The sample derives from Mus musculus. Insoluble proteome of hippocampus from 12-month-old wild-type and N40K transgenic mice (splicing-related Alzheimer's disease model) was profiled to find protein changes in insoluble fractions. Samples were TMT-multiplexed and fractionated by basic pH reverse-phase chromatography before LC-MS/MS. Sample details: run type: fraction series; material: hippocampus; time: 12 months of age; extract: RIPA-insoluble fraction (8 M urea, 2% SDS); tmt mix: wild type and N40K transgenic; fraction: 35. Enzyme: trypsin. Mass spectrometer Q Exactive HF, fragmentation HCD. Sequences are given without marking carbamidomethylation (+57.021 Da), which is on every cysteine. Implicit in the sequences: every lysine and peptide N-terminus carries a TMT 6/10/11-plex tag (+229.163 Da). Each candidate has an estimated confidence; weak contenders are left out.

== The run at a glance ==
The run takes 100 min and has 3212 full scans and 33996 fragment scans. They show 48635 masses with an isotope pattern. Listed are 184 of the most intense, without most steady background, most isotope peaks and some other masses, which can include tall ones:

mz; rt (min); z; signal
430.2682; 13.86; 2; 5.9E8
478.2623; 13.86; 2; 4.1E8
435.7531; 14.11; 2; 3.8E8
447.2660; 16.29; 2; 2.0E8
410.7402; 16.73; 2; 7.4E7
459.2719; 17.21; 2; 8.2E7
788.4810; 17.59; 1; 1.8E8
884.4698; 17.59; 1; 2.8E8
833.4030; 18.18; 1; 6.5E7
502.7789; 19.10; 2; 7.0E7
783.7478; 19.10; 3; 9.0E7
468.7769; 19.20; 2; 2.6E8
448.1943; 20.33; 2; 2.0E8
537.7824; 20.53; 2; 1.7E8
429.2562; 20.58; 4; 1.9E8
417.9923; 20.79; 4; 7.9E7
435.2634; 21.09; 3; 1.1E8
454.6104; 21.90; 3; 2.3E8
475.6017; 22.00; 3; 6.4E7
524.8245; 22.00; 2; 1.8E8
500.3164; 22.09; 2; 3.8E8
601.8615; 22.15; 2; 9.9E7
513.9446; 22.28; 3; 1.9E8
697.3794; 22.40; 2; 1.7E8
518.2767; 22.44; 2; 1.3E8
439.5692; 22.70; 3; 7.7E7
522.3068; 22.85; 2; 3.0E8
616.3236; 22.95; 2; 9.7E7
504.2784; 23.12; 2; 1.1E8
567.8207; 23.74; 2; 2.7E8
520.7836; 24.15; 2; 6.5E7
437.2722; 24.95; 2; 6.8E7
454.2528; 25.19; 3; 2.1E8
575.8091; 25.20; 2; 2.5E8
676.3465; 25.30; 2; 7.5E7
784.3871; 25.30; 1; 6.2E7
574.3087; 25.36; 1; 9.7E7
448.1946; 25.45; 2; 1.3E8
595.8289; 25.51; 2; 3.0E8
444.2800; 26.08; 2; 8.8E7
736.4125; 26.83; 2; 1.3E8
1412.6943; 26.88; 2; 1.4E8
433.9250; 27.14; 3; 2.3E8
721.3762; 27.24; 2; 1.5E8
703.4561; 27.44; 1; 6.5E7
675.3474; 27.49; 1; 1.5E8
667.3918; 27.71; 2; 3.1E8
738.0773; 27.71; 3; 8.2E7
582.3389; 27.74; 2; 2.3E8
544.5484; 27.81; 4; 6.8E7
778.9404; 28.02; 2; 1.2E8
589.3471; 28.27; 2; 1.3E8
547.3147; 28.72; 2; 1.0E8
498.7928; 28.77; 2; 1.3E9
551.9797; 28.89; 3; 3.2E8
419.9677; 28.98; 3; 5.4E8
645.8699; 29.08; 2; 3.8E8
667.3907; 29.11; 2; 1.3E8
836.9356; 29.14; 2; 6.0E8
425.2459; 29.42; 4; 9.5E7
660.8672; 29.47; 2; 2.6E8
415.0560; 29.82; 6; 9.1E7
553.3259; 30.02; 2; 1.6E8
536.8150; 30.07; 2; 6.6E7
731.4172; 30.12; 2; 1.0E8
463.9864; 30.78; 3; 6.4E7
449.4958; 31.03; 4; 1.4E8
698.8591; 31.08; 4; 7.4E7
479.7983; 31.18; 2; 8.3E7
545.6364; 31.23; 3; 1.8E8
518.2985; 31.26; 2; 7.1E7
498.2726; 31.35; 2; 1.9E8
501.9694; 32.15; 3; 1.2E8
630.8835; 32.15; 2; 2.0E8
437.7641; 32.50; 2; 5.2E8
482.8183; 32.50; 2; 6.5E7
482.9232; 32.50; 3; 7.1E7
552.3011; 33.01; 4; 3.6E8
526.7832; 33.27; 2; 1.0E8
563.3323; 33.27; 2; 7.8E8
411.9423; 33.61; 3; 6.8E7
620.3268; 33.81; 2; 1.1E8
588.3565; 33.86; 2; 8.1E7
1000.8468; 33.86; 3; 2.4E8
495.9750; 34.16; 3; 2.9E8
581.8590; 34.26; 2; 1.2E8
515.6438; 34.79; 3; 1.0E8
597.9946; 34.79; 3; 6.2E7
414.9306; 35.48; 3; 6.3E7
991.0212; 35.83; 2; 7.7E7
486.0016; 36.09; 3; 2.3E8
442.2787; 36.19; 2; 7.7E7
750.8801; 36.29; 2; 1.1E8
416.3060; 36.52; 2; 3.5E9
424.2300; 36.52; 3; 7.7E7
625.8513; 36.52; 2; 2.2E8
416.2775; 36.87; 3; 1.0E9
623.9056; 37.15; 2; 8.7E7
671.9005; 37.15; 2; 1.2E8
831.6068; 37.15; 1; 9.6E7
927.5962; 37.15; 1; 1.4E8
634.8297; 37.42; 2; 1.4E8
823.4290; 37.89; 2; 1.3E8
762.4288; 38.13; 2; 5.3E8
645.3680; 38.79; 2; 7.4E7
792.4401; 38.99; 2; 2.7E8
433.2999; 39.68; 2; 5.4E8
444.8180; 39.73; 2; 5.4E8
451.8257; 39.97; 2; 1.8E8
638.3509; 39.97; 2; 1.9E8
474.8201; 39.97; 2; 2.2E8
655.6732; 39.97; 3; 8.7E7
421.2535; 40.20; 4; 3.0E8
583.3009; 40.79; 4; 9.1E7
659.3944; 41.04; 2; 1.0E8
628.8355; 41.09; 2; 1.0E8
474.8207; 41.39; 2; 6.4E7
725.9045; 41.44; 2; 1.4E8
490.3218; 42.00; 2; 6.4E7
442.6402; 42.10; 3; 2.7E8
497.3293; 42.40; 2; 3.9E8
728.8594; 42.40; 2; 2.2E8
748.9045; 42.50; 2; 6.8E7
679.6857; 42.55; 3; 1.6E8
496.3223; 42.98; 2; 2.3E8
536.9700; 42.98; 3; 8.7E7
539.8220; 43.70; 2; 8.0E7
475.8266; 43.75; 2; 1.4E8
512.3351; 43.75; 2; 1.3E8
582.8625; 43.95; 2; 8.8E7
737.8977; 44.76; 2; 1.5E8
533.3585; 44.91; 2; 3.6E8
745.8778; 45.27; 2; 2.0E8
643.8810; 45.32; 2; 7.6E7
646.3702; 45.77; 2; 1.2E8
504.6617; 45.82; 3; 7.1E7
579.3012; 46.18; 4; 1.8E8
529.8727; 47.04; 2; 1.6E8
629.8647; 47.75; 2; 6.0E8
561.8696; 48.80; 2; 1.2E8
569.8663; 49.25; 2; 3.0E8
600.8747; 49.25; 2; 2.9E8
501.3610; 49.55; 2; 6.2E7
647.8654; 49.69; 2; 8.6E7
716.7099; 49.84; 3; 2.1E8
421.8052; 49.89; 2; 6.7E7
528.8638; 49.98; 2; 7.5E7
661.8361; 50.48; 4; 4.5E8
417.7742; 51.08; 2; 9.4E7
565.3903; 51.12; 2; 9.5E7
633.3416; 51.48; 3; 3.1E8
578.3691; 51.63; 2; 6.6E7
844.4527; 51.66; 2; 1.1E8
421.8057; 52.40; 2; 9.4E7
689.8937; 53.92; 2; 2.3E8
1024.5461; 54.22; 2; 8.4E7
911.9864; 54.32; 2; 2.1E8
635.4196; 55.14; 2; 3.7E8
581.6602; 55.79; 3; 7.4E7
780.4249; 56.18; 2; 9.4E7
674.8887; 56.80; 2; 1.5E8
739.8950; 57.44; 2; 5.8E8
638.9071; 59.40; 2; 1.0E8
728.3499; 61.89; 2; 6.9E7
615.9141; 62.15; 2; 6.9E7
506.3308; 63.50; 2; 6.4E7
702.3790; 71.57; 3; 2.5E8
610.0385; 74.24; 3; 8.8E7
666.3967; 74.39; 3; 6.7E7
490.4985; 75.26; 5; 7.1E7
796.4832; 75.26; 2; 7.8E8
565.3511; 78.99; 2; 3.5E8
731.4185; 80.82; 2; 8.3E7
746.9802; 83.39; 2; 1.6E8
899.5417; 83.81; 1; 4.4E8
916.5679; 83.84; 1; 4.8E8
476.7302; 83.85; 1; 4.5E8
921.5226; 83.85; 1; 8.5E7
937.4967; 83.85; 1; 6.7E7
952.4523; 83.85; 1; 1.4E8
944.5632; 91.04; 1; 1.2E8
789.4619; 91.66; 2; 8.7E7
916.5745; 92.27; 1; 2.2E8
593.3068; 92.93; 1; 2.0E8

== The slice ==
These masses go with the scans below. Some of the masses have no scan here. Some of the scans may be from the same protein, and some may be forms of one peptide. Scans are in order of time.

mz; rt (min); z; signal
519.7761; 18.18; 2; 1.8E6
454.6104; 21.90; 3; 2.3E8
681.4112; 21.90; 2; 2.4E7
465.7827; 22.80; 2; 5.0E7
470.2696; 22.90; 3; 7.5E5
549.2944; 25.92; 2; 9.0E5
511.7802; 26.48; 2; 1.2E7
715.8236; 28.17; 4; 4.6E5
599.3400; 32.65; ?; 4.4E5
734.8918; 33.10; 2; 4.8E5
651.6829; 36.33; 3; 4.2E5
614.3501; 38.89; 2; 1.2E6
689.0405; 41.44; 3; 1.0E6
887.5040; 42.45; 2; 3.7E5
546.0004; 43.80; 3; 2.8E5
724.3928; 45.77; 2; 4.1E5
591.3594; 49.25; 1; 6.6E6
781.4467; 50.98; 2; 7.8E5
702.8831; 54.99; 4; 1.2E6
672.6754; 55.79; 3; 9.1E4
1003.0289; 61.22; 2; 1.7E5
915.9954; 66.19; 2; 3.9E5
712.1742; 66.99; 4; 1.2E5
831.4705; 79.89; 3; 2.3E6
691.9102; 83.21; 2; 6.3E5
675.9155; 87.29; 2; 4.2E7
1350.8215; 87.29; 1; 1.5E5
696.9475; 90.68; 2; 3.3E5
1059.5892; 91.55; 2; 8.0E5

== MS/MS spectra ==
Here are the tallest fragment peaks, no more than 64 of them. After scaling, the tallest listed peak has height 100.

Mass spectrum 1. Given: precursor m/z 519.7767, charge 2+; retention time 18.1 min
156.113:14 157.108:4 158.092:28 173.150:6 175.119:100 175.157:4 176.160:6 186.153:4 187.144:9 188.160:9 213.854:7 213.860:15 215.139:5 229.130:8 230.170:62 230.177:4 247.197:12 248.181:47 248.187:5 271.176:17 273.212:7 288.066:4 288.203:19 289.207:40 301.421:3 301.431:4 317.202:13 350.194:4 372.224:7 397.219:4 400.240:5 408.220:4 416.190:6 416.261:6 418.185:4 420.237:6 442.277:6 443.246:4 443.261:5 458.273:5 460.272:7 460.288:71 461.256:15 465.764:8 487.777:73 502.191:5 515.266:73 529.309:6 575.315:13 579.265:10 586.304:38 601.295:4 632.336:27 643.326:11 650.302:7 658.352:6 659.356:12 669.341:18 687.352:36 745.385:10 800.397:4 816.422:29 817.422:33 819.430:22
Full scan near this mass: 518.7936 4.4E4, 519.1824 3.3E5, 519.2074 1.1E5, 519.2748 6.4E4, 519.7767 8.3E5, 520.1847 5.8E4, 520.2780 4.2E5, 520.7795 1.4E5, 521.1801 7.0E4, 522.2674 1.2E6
Identified fragments:
mz,ion
175.119,y1
515.266,b3-CH4SO
487.777,precursor-CH4SO++
460.288,y4
230.170,tag ion
289.207,a1
586.304,b4-CH4SO
687.352,b5-CH4SO
158.092,y1-NH3
288.203,y2
271.176,y2-NH3
575.315,y5
317.202,b1
579.265,b3
372.224,y3-NH3
650.302,b4
658.352,y6-CH4SO
442.277,y4-H2O
400.240,b2-CH4SO
443.261,y4-NH3
157.108,y1-H2O
Match: SM[+15.9949]DATLR
Probability: 99%
Could also be: none found
Source protein: Charged multivesicular body protein 1B2 (Chmp1b2, Q9CQD4)

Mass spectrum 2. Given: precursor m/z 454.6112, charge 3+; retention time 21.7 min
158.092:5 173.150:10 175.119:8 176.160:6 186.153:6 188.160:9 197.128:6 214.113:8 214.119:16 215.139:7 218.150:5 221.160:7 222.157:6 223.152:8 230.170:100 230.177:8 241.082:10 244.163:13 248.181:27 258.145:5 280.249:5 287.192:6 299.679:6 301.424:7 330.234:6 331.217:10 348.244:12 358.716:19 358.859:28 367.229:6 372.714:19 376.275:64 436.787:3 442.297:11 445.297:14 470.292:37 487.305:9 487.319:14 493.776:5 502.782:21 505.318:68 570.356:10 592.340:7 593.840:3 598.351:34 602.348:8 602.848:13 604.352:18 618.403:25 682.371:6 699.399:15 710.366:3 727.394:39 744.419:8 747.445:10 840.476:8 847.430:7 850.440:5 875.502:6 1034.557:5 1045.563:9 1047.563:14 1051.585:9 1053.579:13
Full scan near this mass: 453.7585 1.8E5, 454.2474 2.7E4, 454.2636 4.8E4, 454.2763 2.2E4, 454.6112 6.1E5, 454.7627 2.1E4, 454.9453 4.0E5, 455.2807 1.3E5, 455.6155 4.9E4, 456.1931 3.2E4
Identified fragments:
mz,ion
230.170,tag ion
505.318,y2
376.275,y1
727.394,b4-NH3
470.292,b2-NH3
598.351,b3-NH3
618.403,y3
372.714,b4++
487.319,b2
244.163,b2++
331.217,b1
747.445,y4
487.305,y2-H2O
840.476,b5-NH3
744.419,b4
299.679,b3-NH3++
875.502,y5
493.776,b6++
Match: TRQELEK
Probability: 99%
Could also be: none found
Source protein: Myosin-10 (Myh10, Q61879)

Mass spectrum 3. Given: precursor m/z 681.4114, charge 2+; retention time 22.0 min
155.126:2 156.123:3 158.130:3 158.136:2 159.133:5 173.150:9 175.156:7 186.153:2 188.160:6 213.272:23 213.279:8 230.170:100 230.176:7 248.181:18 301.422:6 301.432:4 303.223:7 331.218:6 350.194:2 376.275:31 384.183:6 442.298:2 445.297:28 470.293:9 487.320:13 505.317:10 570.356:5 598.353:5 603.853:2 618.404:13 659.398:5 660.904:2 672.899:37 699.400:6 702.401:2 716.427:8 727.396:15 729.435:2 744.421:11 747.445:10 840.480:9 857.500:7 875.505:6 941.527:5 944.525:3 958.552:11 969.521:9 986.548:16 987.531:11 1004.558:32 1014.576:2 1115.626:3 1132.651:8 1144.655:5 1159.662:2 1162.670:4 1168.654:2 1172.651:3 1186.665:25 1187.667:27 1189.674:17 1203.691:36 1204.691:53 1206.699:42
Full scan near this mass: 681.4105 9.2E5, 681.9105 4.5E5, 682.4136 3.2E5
The same neutral mass as scan 2, in a different charge state and at about the same time. The peaks in common include scan 2's b1, b2, b4, y1, y2, y3, y4 and y5.
Identified fragments:
mz,ion
230.170,tag ion
672.899,precursor-NH3++
376.275,y1
986.548,b6
727.396,b4-NH3
487.320,b2
618.404,y3
958.552,a6
744.421,b4
747.445,y4
505.317,y2
470.293,b2-NH3
969.521,b6-NH3
840.480,b5-NH3
716.427,a4
303.223,a1
857.500,b5
875.505,y5
331.218,b1
598.353,b3-NH3
729.435,y4-H2O
1014.576,y6-NH3
Match: TRQELEK
Probability: 99%
Could also be: none found
Source protein: Myosin-10 (Myh10, Q61879)

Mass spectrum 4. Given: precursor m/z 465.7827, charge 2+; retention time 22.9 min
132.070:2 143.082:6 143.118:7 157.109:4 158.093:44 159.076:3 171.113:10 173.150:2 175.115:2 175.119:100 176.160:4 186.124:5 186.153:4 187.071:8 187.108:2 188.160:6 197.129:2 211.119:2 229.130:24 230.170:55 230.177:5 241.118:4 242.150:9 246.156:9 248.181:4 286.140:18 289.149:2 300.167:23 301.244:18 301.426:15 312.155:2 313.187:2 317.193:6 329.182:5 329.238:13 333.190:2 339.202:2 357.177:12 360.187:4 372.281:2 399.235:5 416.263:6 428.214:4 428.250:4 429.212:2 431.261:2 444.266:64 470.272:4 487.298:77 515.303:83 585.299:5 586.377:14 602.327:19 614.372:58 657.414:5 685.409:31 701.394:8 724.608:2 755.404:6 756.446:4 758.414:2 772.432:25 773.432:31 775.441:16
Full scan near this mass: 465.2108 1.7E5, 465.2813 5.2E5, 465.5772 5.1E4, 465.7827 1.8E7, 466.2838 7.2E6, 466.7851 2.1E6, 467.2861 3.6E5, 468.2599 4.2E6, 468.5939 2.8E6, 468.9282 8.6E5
Identified fragments:
mz,ion
175.119,y1
515.303,b3
487.298,y5
444.266,b2
614.372,b4
230.170,tag ion
158.093,y1-NH3
685.409,b5
229.130,y2-NH3
300.167,y3-NH3
602.327,y6
286.140,int. DAV
301.244,a1
586.377,a4
329.238,b1
357.177,int. DAVA
171.113,int. AV
242.150,int. AVA
246.156,y2
187.071,int. DA
143.118,int. AV-CO
416.263,y4
143.082,int. AA
317.193,y3
585.299,y6-NH3
657.414,a5
399.235,y4-NH3
470.272,y5-NH3
157.109,y1-H2O
756.446,b6
159.076,int. DA-CO
313.187,int. AVAA
Match: VDAVAAR
Probability: 99%
Could also be: none found
Source protein: Charged multivesicular body protein 1B2 (Chmp1b2, Q9CQD4) (or a close relative)

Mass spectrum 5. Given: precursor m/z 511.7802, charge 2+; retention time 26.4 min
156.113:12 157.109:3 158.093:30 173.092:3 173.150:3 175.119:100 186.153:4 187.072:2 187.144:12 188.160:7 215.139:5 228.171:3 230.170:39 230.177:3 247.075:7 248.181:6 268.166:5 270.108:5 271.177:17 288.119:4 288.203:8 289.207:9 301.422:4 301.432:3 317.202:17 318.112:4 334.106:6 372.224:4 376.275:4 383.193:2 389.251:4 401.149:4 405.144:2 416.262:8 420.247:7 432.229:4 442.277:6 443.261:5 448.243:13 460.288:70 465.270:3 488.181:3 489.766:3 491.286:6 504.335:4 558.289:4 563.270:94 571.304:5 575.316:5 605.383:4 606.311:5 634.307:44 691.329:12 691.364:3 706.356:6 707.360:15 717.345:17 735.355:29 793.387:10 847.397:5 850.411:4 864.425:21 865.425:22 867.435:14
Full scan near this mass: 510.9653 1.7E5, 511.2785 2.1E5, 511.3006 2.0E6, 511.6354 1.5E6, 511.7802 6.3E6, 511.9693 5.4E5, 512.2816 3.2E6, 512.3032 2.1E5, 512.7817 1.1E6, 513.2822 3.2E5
Against scan 1, the neutral mass is about 15.99 Da lighter. Recurring here: that scan's b1, y1, y2, y4 and y5. Moved by the same mass: that scan's b3 to 563.270, b4 to 634.307.
Identified fragments:
mz,ion
175.119,y1
563.270,b3
460.288,y4
634.307,b4
230.170,tag ion
158.093,y1-NH3
735.355,b5
271.177,y2-NH3
317.202,b1
717.345,b5-H2O
707.360,a5
448.243,b2
187.144,int. TL-CO
289.207,a1
288.203,y2
420.247,a2
247.075,int. MD
706.356,y6
442.277,y4-H2O
215.139,int. TL
606.311,a4
575.316,y5
443.261,y4-NH3
270.108,int. DAT-H2O
288.119,int. DAT
318.112,int. MDA
372.224,y3-NH3
389.251,y3
558.289,y5-NH3
157.109,y1-H2O
173.092,int. AT
187.072,int. DA
Match: SMDATLR
Probability: 99%
Could also be: none found
Source protein: Charged multivesicular body protein 1B2 (Chmp1b2, Q9CQD4)

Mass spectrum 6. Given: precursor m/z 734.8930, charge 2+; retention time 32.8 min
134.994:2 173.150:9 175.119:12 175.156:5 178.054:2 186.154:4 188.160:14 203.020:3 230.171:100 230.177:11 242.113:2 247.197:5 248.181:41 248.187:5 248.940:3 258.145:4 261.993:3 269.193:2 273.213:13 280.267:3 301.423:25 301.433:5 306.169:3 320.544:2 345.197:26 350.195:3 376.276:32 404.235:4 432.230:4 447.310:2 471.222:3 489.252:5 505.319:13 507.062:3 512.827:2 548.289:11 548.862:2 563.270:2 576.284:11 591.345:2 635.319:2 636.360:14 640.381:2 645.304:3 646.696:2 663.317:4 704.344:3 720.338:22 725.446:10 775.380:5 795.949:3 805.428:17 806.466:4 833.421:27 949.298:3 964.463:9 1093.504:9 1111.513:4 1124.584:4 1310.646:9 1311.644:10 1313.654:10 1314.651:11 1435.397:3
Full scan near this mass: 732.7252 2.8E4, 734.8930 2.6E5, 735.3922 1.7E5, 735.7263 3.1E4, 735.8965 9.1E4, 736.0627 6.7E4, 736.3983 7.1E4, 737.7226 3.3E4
Identified fragments:
mz,ion
230.171,tag ion
376.276,y1
833.421,b7
345.197,b1
720.338,b6
805.428,a7
636.360,y3
505.319,y2
576.284,b4
548.289,a4
964.463,b8
1093.504,b9
489.252,b3
663.317,b5
258.145,int. SGL
432.230,b2
1124.584,y9
404.235,a2
806.466,y5
645.304,b5-H2O
635.319,a5
Match: DSGSSGLMEK
Probability: 99%
Could also be: none found
Source protein: Intraflagellar transport protein 172 homolog (Ift172, Q6VH22)

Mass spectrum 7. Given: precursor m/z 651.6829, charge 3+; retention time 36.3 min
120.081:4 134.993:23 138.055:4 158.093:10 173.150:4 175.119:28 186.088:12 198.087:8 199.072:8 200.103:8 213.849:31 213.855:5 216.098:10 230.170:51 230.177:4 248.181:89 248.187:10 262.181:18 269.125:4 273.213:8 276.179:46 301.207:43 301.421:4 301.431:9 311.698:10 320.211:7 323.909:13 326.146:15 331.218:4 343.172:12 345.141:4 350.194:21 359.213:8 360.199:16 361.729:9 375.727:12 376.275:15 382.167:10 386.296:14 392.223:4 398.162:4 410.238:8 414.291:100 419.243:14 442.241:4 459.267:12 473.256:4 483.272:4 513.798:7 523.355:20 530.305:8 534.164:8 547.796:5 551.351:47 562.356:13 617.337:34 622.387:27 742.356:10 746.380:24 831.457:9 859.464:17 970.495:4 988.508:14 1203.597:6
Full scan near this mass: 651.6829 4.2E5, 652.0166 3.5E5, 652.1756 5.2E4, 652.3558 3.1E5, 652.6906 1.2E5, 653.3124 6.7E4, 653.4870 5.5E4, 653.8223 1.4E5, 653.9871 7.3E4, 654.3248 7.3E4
Identified fragments:
mz,ion
414.291,b2
230.170,tag ion
551.351,b3
276.179,b3++
301.207,b1
617.337,y6
175.119,y1
622.387,b4
746.380,y7
523.355,a3
859.464,y8
360.199,y3
386.296,a2
988.508,y9
419.243,b6++
375.727,b5++
459.267,y4
343.172,y3-NH3
186.088,int. GQ
311.698,b4++
158.093,y1-NH3
216.098,int. QS
200.103,int. AQ
273.213,a1
198.087,int. QS-H2O
530.305,y5
410.238,b6-H2O++
1203.597,y11
547.796,b8++
970.495,y9-H2O
483.272,b7++
345.141,int. SQE
442.241,y4-NH3
Match: ALHAQSQELESAVGQR
Probability: 99%
Could also be: none found
Source protein: HAUS augmin-like complex subunit 5 (Haus5, Q9D786)

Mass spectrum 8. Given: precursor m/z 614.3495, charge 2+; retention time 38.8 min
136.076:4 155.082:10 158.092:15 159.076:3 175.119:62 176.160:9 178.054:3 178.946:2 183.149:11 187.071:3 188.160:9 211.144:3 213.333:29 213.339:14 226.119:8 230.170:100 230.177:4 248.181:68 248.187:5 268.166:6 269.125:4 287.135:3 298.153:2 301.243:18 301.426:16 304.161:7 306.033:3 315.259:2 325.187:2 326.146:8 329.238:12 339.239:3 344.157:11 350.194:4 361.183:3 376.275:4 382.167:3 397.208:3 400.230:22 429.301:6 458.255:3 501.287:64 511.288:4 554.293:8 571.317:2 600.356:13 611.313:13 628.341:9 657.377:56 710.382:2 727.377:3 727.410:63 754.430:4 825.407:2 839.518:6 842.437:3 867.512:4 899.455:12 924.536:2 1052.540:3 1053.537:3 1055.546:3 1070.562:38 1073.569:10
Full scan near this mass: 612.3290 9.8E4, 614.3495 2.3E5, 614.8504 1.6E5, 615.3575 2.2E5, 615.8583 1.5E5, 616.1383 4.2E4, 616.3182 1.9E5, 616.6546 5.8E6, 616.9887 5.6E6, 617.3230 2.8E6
Identified fragments:
mz,ion
230.170,tag ion
501.287,b3
727.410,y7
175.119,y1
657.377,b5
301.243,a1
158.092,y1-NH3
600.356,b4
611.313,y6-NH3
899.455,y9
329.238,b1
183.149,int. PL-CO
344.157,y3-NH3
155.082,int. GP
628.341,y6
554.293,y5-NH3
304.161,y2
839.518,a7
268.166,int. GPL
754.430,b6
867.512,b7
397.208,int. PLGE
187.071,int. GE
211.144,int. PL
159.076,int. GE-CO
287.135,y2-NH3
361.183,y3
842.437,y8
710.382,y7-NH3
325.187,int. GPLG
825.407,y8-NH3
924.536,b8
571.317,y5
Match: VGDVGPLGER
Probability: 99%
Could also be: none found
Source protein: Collagen type V alpha 3 chain (Col5a3, Q9JLI2)

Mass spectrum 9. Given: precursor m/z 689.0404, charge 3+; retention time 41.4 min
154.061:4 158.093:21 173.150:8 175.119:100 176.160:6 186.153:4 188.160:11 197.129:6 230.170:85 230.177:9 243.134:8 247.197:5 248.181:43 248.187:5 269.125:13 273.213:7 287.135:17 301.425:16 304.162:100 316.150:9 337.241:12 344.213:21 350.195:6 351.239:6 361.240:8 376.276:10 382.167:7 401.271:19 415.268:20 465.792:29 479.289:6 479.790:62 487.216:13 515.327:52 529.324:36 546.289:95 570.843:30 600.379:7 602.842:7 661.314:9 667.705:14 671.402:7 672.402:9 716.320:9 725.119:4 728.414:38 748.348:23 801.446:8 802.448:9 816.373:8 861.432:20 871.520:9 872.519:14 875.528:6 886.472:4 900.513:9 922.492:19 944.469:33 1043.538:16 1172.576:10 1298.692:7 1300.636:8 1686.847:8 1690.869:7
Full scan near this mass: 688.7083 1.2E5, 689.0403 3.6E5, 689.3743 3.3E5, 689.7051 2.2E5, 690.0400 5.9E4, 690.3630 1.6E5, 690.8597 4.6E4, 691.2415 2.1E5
Identified fragments:
mz,ion
304.162,y2
175.119,y1
546.289,y4
230.170,tag ion
479.790,b4++
529.324,b5++
944.469,y8-CH4SO
748.348,y6
158.093,y1-NH3
344.213,b1
861.432,y7
415.268,b3++
287.135,y2-NH3
1043.538,y9-CH4SO
667.705,precursor-CH4SO+++
1172.576,y10-CH4SO
661.314,y5
316.150,int. ISD
243.134,int. LE
1300.636,y11-CH4SO
602.842,b6++
351.239,b2++
Match: NKQEVM[+15.9949]ISDLEER
Probability: 99%
Could also be: none found
Source protein: Myosin-10 (Myh10, Q61879)

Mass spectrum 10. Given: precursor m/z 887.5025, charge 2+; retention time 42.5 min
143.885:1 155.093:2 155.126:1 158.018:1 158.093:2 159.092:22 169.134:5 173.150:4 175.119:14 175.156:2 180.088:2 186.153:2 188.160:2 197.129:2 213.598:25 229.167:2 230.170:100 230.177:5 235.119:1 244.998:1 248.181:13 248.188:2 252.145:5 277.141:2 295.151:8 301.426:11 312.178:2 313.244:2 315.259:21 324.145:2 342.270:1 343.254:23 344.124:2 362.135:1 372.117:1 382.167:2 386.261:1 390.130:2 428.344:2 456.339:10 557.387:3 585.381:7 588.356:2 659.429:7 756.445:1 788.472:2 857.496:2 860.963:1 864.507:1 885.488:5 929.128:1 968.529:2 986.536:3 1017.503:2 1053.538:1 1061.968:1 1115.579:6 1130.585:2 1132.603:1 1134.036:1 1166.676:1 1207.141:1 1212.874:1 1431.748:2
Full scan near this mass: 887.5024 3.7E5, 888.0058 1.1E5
Identified fragments:
mz,ion
230.170,tag ion
343.254,b1
315.259,a1
456.339,b2
659.429,y4
585.381,b3
1115.579,b8
885.488,b6
557.387,a3
986.536,b7
428.344,a2
968.529,b7-H2O
857.496,a6
1431.748,y11
788.472,y5
588.356,int. TEK
756.445,b5
Match: IIENGETEKPVS
Probability: 99%
Could also be: none found
Source protein: Oligoribonuclease, mitochondrial (Rexo2, Q9D8S4)

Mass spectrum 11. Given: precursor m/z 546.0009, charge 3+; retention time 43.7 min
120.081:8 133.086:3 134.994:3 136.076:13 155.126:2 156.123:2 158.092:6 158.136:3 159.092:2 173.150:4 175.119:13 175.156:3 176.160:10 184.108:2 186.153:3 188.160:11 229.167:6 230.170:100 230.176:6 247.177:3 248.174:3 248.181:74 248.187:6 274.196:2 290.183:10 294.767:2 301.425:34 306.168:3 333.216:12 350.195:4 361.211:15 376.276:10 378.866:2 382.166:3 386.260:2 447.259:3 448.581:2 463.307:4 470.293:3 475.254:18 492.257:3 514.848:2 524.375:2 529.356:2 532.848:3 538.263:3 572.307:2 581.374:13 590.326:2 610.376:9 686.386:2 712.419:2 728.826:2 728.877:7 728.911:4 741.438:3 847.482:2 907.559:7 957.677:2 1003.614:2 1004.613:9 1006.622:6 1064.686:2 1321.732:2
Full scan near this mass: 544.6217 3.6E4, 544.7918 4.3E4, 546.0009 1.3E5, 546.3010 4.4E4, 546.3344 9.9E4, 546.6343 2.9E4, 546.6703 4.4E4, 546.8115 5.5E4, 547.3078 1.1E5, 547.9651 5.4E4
Identified fragments:
mz,ion
230.170,tag ion
475.254,b2
361.211,b1
581.374,y6++
333.216,a1
376.276,y1
610.376,y3
120.081,F immonium
463.307,y2
447.259,a2
532.848,y5++
572.307,b3
1064.686,y5
Match: MNPPKFSK
Probability: 99%
Could also be: none found
Source protein: Myosin-10 (Myh10, Q61879) (or a close relative)

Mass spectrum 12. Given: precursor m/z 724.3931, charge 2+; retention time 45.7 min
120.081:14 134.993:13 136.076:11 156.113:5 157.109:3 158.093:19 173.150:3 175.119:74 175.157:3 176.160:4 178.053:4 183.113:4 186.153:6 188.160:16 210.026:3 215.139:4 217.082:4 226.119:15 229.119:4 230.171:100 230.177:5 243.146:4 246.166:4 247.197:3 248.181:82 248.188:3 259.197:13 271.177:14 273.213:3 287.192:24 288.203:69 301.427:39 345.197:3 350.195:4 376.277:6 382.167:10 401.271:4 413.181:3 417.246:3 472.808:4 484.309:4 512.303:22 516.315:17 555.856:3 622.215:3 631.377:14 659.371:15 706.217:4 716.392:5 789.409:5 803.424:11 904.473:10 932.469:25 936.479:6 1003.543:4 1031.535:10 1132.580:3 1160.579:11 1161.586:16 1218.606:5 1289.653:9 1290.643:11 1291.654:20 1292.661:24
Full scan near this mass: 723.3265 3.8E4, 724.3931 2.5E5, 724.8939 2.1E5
Identified fragments:
mz,ion
230.171,tag ion
175.119,y1
288.203,y2
932.469,b7
287.192,b1
512.303,b3
158.093,y1-NH3
516.315,y4
1161.586,y10
659.371,b4
226.119,int. PQ
631.377,a4
120.081,F immonium
271.177,y2-NH3
259.197,a1
1160.579,b9
803.424,b6
1031.535,b8
904.473,a7
936.479,y8
716.392,b5
789.409,y7
217.082,int. SE
484.309,a3
1003.543,a8
229.119,int. EV
157.109,y1-H2O
417.246,y3
1132.580,a9
Match: GPQFGSEVELR
Probability: 99%
Could also be: none found
Source protein: Angiotensin-converting enzyme (Ace, P09470)

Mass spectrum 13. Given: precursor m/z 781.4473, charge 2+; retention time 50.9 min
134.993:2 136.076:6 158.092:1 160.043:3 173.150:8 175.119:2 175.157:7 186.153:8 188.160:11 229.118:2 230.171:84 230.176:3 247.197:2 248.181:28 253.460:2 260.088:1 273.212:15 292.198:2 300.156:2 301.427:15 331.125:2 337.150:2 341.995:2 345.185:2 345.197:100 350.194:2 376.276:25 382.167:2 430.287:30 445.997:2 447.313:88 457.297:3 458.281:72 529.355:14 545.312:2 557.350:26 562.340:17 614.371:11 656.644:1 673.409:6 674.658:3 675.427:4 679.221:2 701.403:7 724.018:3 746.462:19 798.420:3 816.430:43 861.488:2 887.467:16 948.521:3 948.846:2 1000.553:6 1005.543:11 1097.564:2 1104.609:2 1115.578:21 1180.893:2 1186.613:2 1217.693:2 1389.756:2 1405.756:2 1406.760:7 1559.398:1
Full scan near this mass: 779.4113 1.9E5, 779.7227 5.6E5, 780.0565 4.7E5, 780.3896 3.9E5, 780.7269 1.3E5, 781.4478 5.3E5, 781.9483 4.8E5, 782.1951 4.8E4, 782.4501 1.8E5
Identified fragments:
mz,ion
345.197,b1
447.313,y2
230.171,tag ion
458.281,b2
816.430,b6
430.287,a2
557.350,b3
376.276,y1
1115.578,b9
746.462,y5
562.340,y3
887.467,b7
529.355,a3
1005.543,y8
614.371,b4
701.403,b5
1000.553,b8
673.409,a5
675.427,y4
948.521,y7
798.420,b6-H2O
1104.609,y9
861.488,y6
331.125,int. GSDA
1217.693,y10
1186.613,b10
545.312,y3-NH3
300.156,int. DAL
1097.564,b9-H2O
229.118,int. LD
260.088,int. GSD
Match: DLVGSDALDAK
Probability: 99%
Could also be: none found
Source protein: Angiotensin-converting enzyme (Ace, P09470)

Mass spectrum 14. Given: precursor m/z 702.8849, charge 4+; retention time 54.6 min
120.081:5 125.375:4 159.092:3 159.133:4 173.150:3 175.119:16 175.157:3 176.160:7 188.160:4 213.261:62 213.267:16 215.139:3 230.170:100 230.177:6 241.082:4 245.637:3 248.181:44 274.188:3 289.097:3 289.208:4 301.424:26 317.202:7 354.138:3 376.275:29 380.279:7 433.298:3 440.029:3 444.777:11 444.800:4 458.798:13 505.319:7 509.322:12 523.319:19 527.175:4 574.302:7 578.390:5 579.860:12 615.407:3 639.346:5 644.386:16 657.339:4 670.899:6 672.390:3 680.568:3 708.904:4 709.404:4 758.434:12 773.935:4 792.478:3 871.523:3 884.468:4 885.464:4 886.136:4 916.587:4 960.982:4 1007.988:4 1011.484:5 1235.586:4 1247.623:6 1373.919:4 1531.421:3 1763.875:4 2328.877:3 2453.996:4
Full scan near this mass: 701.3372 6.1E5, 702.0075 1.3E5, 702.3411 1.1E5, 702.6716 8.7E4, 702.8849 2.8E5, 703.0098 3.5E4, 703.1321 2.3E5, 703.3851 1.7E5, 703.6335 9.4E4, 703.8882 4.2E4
Identified fragments:
mz,ion
230.170,tag ion
376.275,y1
523.319,b5++
644.386,b7++
458.798,b4++
579.860,b6++
758.434,y4-NH3
444.777,y5++
317.202,b1
505.319,y2
1247.623,y8-NH3
1011.484,y14++
916.587,b4
960.982,b12++
289.208,a1
1763.875,y12
709.404,b8++ isotope
708.904,b8++
871.523,y5-NH3
Match: SKIEELEEQCSEINREK
Probability: 99%
Could also be: none found
Source protein: Homer protein homolog 2 (Homer2, Q9QWW1)

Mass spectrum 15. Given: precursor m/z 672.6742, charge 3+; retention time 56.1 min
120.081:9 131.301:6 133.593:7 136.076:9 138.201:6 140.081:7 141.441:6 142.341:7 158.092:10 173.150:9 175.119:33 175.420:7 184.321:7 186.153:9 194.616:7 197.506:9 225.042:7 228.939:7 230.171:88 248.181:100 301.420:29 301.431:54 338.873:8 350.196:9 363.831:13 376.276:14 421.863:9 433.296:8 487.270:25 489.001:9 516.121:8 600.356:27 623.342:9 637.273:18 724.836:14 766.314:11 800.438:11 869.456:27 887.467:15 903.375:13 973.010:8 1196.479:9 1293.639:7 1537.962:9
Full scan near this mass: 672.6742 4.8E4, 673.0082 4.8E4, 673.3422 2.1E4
Identified fragments:
mz,ion
230.171,tag ion
175.119,y1
600.356,b3
869.456,b6-H2O
487.270,b2
637.273,y6
887.467,b6
903.375,y8
766.314,y7
800.438,b5
158.092,y1-NH3
Match: EQLAESILHEGSTGCR
Probability: 99%
Could also be: none found
Source protein: Exportin-6 (Xpo6, Q924Z6)

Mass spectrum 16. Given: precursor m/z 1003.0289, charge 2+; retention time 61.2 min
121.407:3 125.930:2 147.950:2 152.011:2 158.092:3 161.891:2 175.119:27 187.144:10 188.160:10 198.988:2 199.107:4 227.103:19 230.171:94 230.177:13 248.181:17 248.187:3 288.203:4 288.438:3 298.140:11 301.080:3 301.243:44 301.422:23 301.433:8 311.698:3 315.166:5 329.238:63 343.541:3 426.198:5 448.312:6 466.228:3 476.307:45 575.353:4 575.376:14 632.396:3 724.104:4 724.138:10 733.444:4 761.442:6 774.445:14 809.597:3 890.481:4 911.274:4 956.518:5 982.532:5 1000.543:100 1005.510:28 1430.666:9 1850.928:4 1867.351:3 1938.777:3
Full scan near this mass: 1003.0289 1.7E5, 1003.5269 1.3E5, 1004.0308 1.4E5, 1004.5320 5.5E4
Identified fragments:
mz,ion
1000.543,y9
230.171,tag ion
329.238,b1
476.307,b2
301.243,a1
1005.510,b7
175.119,y1
227.103,int. PE
774.445,y7
575.376,b3
298.140,int. PEA
1430.666,y13
448.312,a2
761.442,b5
315.166,int. QSV
426.198,int. PEAQ
982.532,y9-H2O
890.481,b6
288.203,y2
575.353,y5
733.444,a5
199.107,int. PE-CO
632.396,b4
158.092,y1-NH3
Match: VFVGEEDPEAQSVTLR
Probability: 99%
Could also be: none found
Source protein: Fermitin family homolog 3 (Fermt3, Q8K1B8)

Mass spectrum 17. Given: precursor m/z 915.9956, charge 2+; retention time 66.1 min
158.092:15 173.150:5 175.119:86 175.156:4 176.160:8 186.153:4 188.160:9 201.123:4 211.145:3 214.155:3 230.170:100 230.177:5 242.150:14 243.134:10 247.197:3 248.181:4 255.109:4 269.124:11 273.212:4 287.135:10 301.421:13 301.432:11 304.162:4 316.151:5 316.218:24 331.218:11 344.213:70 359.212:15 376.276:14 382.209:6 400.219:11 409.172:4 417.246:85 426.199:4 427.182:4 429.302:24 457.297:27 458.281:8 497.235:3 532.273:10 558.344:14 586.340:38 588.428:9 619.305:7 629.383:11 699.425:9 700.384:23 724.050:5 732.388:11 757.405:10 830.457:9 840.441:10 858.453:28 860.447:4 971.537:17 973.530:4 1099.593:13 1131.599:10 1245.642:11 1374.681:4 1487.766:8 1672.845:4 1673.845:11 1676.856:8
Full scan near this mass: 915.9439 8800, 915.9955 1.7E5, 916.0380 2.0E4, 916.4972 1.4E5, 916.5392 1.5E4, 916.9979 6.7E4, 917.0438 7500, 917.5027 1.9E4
Identified fragments:
mz,ion
230.170,tag ion
175.119,y1
417.246,y3
344.213,b1
586.340,b3
858.453,b6
457.297,b2
316.218,a1
429.302,a2
700.384,b4
971.537,b7
158.092,y1-NH3
242.150,int. LQ
558.344,a3
1099.593,b8
1245.642,y11
732.388,y6
400.219,y3-NH3
757.405,b5
532.273,y4
243.134,int. LE
1131.599,y10
840.441,b6-H2O
287.135,y2-NH3
830.457,a6
1487.766,y13
619.305,y5
316.151,int. LSD
860.447,y7
304.162,y2
201.123,int. LS
1374.681,y12
973.530,y8
214.155,int. LQ-CO
Match: NLENGTLQLSDLER
Probability: 99%
Could also be: none found
Source protein: Serine/threonine-protein kinase 24 (Stk24, Q99KH8)

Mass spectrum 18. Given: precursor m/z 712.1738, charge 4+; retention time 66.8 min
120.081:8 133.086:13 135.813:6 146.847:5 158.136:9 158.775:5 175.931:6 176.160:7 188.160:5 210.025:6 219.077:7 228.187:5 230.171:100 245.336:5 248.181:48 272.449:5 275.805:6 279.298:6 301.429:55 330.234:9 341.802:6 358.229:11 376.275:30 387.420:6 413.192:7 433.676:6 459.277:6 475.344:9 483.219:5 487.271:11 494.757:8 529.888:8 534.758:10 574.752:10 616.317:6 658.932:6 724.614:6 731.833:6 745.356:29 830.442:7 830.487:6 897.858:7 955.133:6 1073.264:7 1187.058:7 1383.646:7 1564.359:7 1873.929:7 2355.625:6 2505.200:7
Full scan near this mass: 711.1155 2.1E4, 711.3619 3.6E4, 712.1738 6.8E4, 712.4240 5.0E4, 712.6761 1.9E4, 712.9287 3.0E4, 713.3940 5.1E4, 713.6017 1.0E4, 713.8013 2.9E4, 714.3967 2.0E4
Identified fragments:
mz,ion
230.171,tag ion
376.275,y1
745.356,b4
487.271,b2
358.229,b1
330.234,a1
475.344,y2
529.888,y5++
459.277,a2
658.932,y7++
616.317,b3
Match: QEEELQAKDEELLKVK
Probability: 99%
Could also be: none found
Source protein: Myosin-10 (Myh10, Q61879)

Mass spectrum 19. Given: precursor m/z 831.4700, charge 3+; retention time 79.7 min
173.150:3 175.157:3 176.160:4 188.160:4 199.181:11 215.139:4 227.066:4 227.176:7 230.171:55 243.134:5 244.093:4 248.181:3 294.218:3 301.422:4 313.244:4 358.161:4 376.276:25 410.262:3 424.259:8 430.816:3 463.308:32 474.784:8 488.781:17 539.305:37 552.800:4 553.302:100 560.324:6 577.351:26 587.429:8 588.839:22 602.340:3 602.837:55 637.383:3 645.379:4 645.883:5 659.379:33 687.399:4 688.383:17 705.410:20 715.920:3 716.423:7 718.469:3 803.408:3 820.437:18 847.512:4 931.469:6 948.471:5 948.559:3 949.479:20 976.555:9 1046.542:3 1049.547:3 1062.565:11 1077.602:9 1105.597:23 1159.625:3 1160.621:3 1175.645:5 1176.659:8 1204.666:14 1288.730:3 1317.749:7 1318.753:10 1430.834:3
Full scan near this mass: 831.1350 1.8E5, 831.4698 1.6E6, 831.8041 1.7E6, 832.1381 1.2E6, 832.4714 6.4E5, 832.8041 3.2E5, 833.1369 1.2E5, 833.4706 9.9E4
Identified fragments:
mz,ion
553.302,b5++
230.171,tag ion
602.837,b6++
659.379,b7++
463.308,y2
577.351,y3
376.276,y1
1105.597,b5
949.479,y6
705.410,y4
820.437,y5
688.383,y4-NH3
488.781,b4++
1204.666,b6
1062.565,y7
199.181,int. LL-CO
1318.753,b7 isotope
1077.602,a5
976.555,b4
424.259,b3++
587.429,b1
1317.749,b7
227.176,int. LL
560.324,y3-NH3
931.469,y6-H2O
243.134,int. LE
1175.645,y8
847.512,b3
215.139,int. LE-CO
244.093,int. DQ
687.399,y4-H2O
358.161,int. EEV
803.408,y5-NH3
718.469,b2
1430.834,b8
294.218,b1++
715.920,b8++
1288.730,y9
948.559,a4
Match: KMEEEVLLLEDQNSK
Probability: 99%
Could also be: none found
Source protein: Myosin-10 (Myh10, Q61879)

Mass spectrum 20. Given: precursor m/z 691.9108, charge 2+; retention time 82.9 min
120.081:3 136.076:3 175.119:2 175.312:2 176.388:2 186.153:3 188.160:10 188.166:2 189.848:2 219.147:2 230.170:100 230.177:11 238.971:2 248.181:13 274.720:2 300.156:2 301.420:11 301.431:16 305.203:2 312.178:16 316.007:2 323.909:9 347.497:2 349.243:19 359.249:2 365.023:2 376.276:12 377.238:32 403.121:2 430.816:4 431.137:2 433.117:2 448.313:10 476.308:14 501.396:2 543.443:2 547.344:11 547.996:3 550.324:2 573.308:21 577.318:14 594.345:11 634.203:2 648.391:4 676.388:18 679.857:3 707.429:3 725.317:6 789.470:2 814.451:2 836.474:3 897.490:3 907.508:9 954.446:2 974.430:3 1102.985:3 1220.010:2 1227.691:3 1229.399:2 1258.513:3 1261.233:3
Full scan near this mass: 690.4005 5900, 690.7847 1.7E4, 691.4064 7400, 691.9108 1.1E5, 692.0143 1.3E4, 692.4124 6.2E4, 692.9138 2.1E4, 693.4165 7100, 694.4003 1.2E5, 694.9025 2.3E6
Identified fragments:
mz,ion
230.170,tag ion
377.238,b1
349.243,a1
676.388,b4
476.308,b2
577.318,y2-NH3
376.276,y1
594.345,y2
547.344,b3
448.313,a2
907.508,y5
648.391,a4
120.081,F immonium
836.474,y4
707.429,y3
789.470,b5
359.249,y1-NH3
300.156,int. VAE
Match: FVAELW[+31.9898]K
Probability: 90%
Could also be: none found
Source protein: Myosin-10 (Myh10, Q61879)

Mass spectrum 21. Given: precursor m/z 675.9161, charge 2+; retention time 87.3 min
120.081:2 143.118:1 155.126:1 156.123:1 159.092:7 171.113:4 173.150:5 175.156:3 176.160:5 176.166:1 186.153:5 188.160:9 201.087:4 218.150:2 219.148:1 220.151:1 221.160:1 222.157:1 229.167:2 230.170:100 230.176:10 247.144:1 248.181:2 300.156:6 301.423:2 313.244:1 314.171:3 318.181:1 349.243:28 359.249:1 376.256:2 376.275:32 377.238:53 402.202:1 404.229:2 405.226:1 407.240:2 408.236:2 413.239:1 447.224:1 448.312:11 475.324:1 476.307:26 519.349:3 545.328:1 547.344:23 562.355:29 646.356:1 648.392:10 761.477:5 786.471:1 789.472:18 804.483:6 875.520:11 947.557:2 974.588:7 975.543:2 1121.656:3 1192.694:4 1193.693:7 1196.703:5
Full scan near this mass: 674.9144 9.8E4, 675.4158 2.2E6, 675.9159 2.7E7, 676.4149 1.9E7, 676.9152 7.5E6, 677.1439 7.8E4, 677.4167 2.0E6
Relative to scan 20, the neutral mass is about 31.99 Da lighter. Shared peaks include that scan's b1, b2, b3, b5 and y1. Shifted by that mass: that scan's y2 to 562.355, y4 to 804.483, y5 to 875.520.
Identified fragments:
mz,ion
230.170,tag ion
377.238,b1
376.275,y1
562.355,y2
349.243,a1
476.307,b2
547.344,b3
789.472,b5
875.520,y5
448.312,a2
159.092,W immonium
974.588,y6
804.483,y4
300.156,int. VAE
761.477,a5
171.113,int. VA
201.087,int. AE
314.171,int. AEL
519.349,a3
120.081,F immonium
975.543,b6
947.557,a6
545.328,y2-NH3
143.118,int. VA-CO
786.471,y4-H2O
359.249,y1-NH3
413.239,int. VAEL
Match: FVAELWK
Probability: 99%
Could also be: none found
Source protein: Myosin-10 (Myh10, Q61879)

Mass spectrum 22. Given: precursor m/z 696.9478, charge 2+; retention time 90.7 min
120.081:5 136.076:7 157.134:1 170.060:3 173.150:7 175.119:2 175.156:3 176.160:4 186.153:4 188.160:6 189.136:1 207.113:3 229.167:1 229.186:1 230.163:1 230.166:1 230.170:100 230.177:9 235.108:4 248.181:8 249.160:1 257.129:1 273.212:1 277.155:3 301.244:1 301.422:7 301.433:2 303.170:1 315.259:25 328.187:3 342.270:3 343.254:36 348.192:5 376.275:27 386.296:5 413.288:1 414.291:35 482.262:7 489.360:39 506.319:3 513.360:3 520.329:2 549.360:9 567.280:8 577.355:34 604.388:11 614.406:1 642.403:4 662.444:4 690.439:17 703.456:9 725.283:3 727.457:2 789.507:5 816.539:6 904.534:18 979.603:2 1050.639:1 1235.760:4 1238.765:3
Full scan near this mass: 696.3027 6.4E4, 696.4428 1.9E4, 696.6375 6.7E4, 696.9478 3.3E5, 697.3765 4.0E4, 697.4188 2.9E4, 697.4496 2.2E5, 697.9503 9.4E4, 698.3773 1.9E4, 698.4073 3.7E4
Identified fragments:
mz,ion
230.170,tag ion
489.360,y2
343.254,b1
414.291,b2
577.355,b3
376.275,y1
315.259,a1
904.534,b6
690.439,b4
604.388,y3
703.456,y4
549.360,a3
136.076,Y immonium
816.539,y5
348.192,int. AYL
386.296,a2
789.507,b5
662.444,a4
235.108,int. AY
207.113,int. AY-CO
277.155,int. YL
328.187,int. LVD
979.603,y6
249.160,int. YL-CO
1050.639,y7
Match: LAYLVDIK
Probability: 99%
Could also be: none found
Source protein: Intraflagellar transport protein 172 homolog (Ift172, Q6VH22)

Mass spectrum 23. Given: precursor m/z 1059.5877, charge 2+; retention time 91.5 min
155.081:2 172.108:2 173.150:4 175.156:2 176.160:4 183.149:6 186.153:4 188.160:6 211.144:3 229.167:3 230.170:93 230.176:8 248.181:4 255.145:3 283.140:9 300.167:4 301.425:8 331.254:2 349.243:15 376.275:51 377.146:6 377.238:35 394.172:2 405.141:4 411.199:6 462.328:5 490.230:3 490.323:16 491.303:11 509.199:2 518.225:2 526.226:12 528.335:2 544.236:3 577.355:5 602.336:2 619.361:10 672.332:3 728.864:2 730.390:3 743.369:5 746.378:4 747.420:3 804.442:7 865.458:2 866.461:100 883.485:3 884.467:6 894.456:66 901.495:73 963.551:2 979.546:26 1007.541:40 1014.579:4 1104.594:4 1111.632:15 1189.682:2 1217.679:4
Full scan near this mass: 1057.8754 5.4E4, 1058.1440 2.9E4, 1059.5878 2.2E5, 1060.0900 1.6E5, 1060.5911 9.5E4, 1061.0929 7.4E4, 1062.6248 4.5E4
Identified fragments:
mz,ion
866.461,a6
230.170,tag ion
901.495,y6
894.456,b6
376.275,y1
1007.541,b7
377.238,b1
979.546,a7
490.323,b2
1111.632,y8
349.243,a1
526.226,int. PGQQD
491.303,y2
619.361,y3
283.140,int. PGQ
804.442,y5
411.199,int. PGQQ
884.467,y6-NH3
183.149,int. IP-CO
577.355,b3
462.328,a2
1104.594,b8
1217.679,b9
405.141,int. SN[-17.0265]GY
1014.579,y7
747.420,y4
883.485,y6-H2O
211.144,int. IP
730.390,y4-NH3
1189.682,a9
602.336,y3-NH3
155.081,int. PG
Match: FLSN[-17.0265]GYIPIPGQQDK
Probability: 70%
Could also be: something else [30%]
Source protein: Myosin-10 (Myh10, Q61879), if the peptide is right

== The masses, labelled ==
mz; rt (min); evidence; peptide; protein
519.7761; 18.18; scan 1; SM[+15.9949]DATLR; Chmp1b2
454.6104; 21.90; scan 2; TRQELEK; Myh10
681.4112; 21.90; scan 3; TRQELEK; Myh10
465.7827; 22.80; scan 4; VDAVAAR; Chmp1b2 (or a close relative)
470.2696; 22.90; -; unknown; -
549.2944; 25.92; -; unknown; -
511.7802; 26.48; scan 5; SMDATLR; Chmp1b2
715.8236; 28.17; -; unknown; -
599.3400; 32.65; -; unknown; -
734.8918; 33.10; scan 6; DSGSSGLMEK; Ift172
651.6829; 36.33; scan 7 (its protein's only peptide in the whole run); ALHAQSQELESAVGQR; Haus5 (rests on one peptide)
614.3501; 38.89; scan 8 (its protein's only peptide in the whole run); VGDVGPLGER; Col5a3 (rests on one peptide)
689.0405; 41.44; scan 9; NKQEVM[+15.9949]ISDLEER; Myh10
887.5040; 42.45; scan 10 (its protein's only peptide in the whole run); IIENGETEKPVS; Rexo2 (rests on one peptide)
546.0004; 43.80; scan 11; MNPPKFSK; Myh10 (or a close relative)
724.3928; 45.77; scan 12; GPQFGSEVELR; Ace
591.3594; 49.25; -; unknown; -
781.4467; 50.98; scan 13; DLVGSDALDAK; Ace
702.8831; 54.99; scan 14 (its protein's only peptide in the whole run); SKIEELEEQCSEINREK; Homer2 (rests on one peptide)
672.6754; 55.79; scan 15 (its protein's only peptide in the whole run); EQLAESILHEGSTGCR; Xpo6 (rests on one peptide)
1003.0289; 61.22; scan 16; VFVGEEDPEAQSVTLR; Fermt3
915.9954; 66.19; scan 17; NLENGTLQLSDLER; Stk24
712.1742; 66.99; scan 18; QEEELQAKDEELLKVK; Myh10
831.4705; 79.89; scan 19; KMEEEVLLLEDQNSK; Myh10
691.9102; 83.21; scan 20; FVAELW[+31.9898]K; Myh10
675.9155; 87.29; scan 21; FVAELWK; Myh10
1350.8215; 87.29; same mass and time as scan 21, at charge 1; FVAELWK; Myh10
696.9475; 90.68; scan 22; LAYLVDIK; Ift172
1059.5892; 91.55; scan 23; FLSN[-17.0265]GYIPIPGQQDK (uncertain); Myh10, if the peptide is right

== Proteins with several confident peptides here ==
- Scans 1, 4 and 5: 2 peptides of Charged multivesicular body protein 1B2 (Chmp1b2, Q9CQD4). These scans cover residues 72-78 and 98-104 of its 199 residues. 1 of the peptides could also come from a close relative.
- Scans 2, 3, 9, 11, 18, 19, 20 and 21: 6 peptides of Myosin-10 (Myh10, Q61879). These scans cover residues 79-86, 614-620, 850-865, 982-996, 1030-1042 and 1049-1055 of its 1976 residues. 1 of the peptides could also come from a close relative. Scan 23 may belong here too.
- Scans 6 and 22: 2 peptides of Intraflagellar transport protein 172 homolog (Ift172, Q6VH22). These scans cover residues 459-466 and 1304-1313 of its 1749 residues.
- Scans 12 and 13: 2 peptides of Angiotensin-converting enzyme (Ace, P09470). These scans cover residues 592-602 and 1300-1310 of its 1312 residues.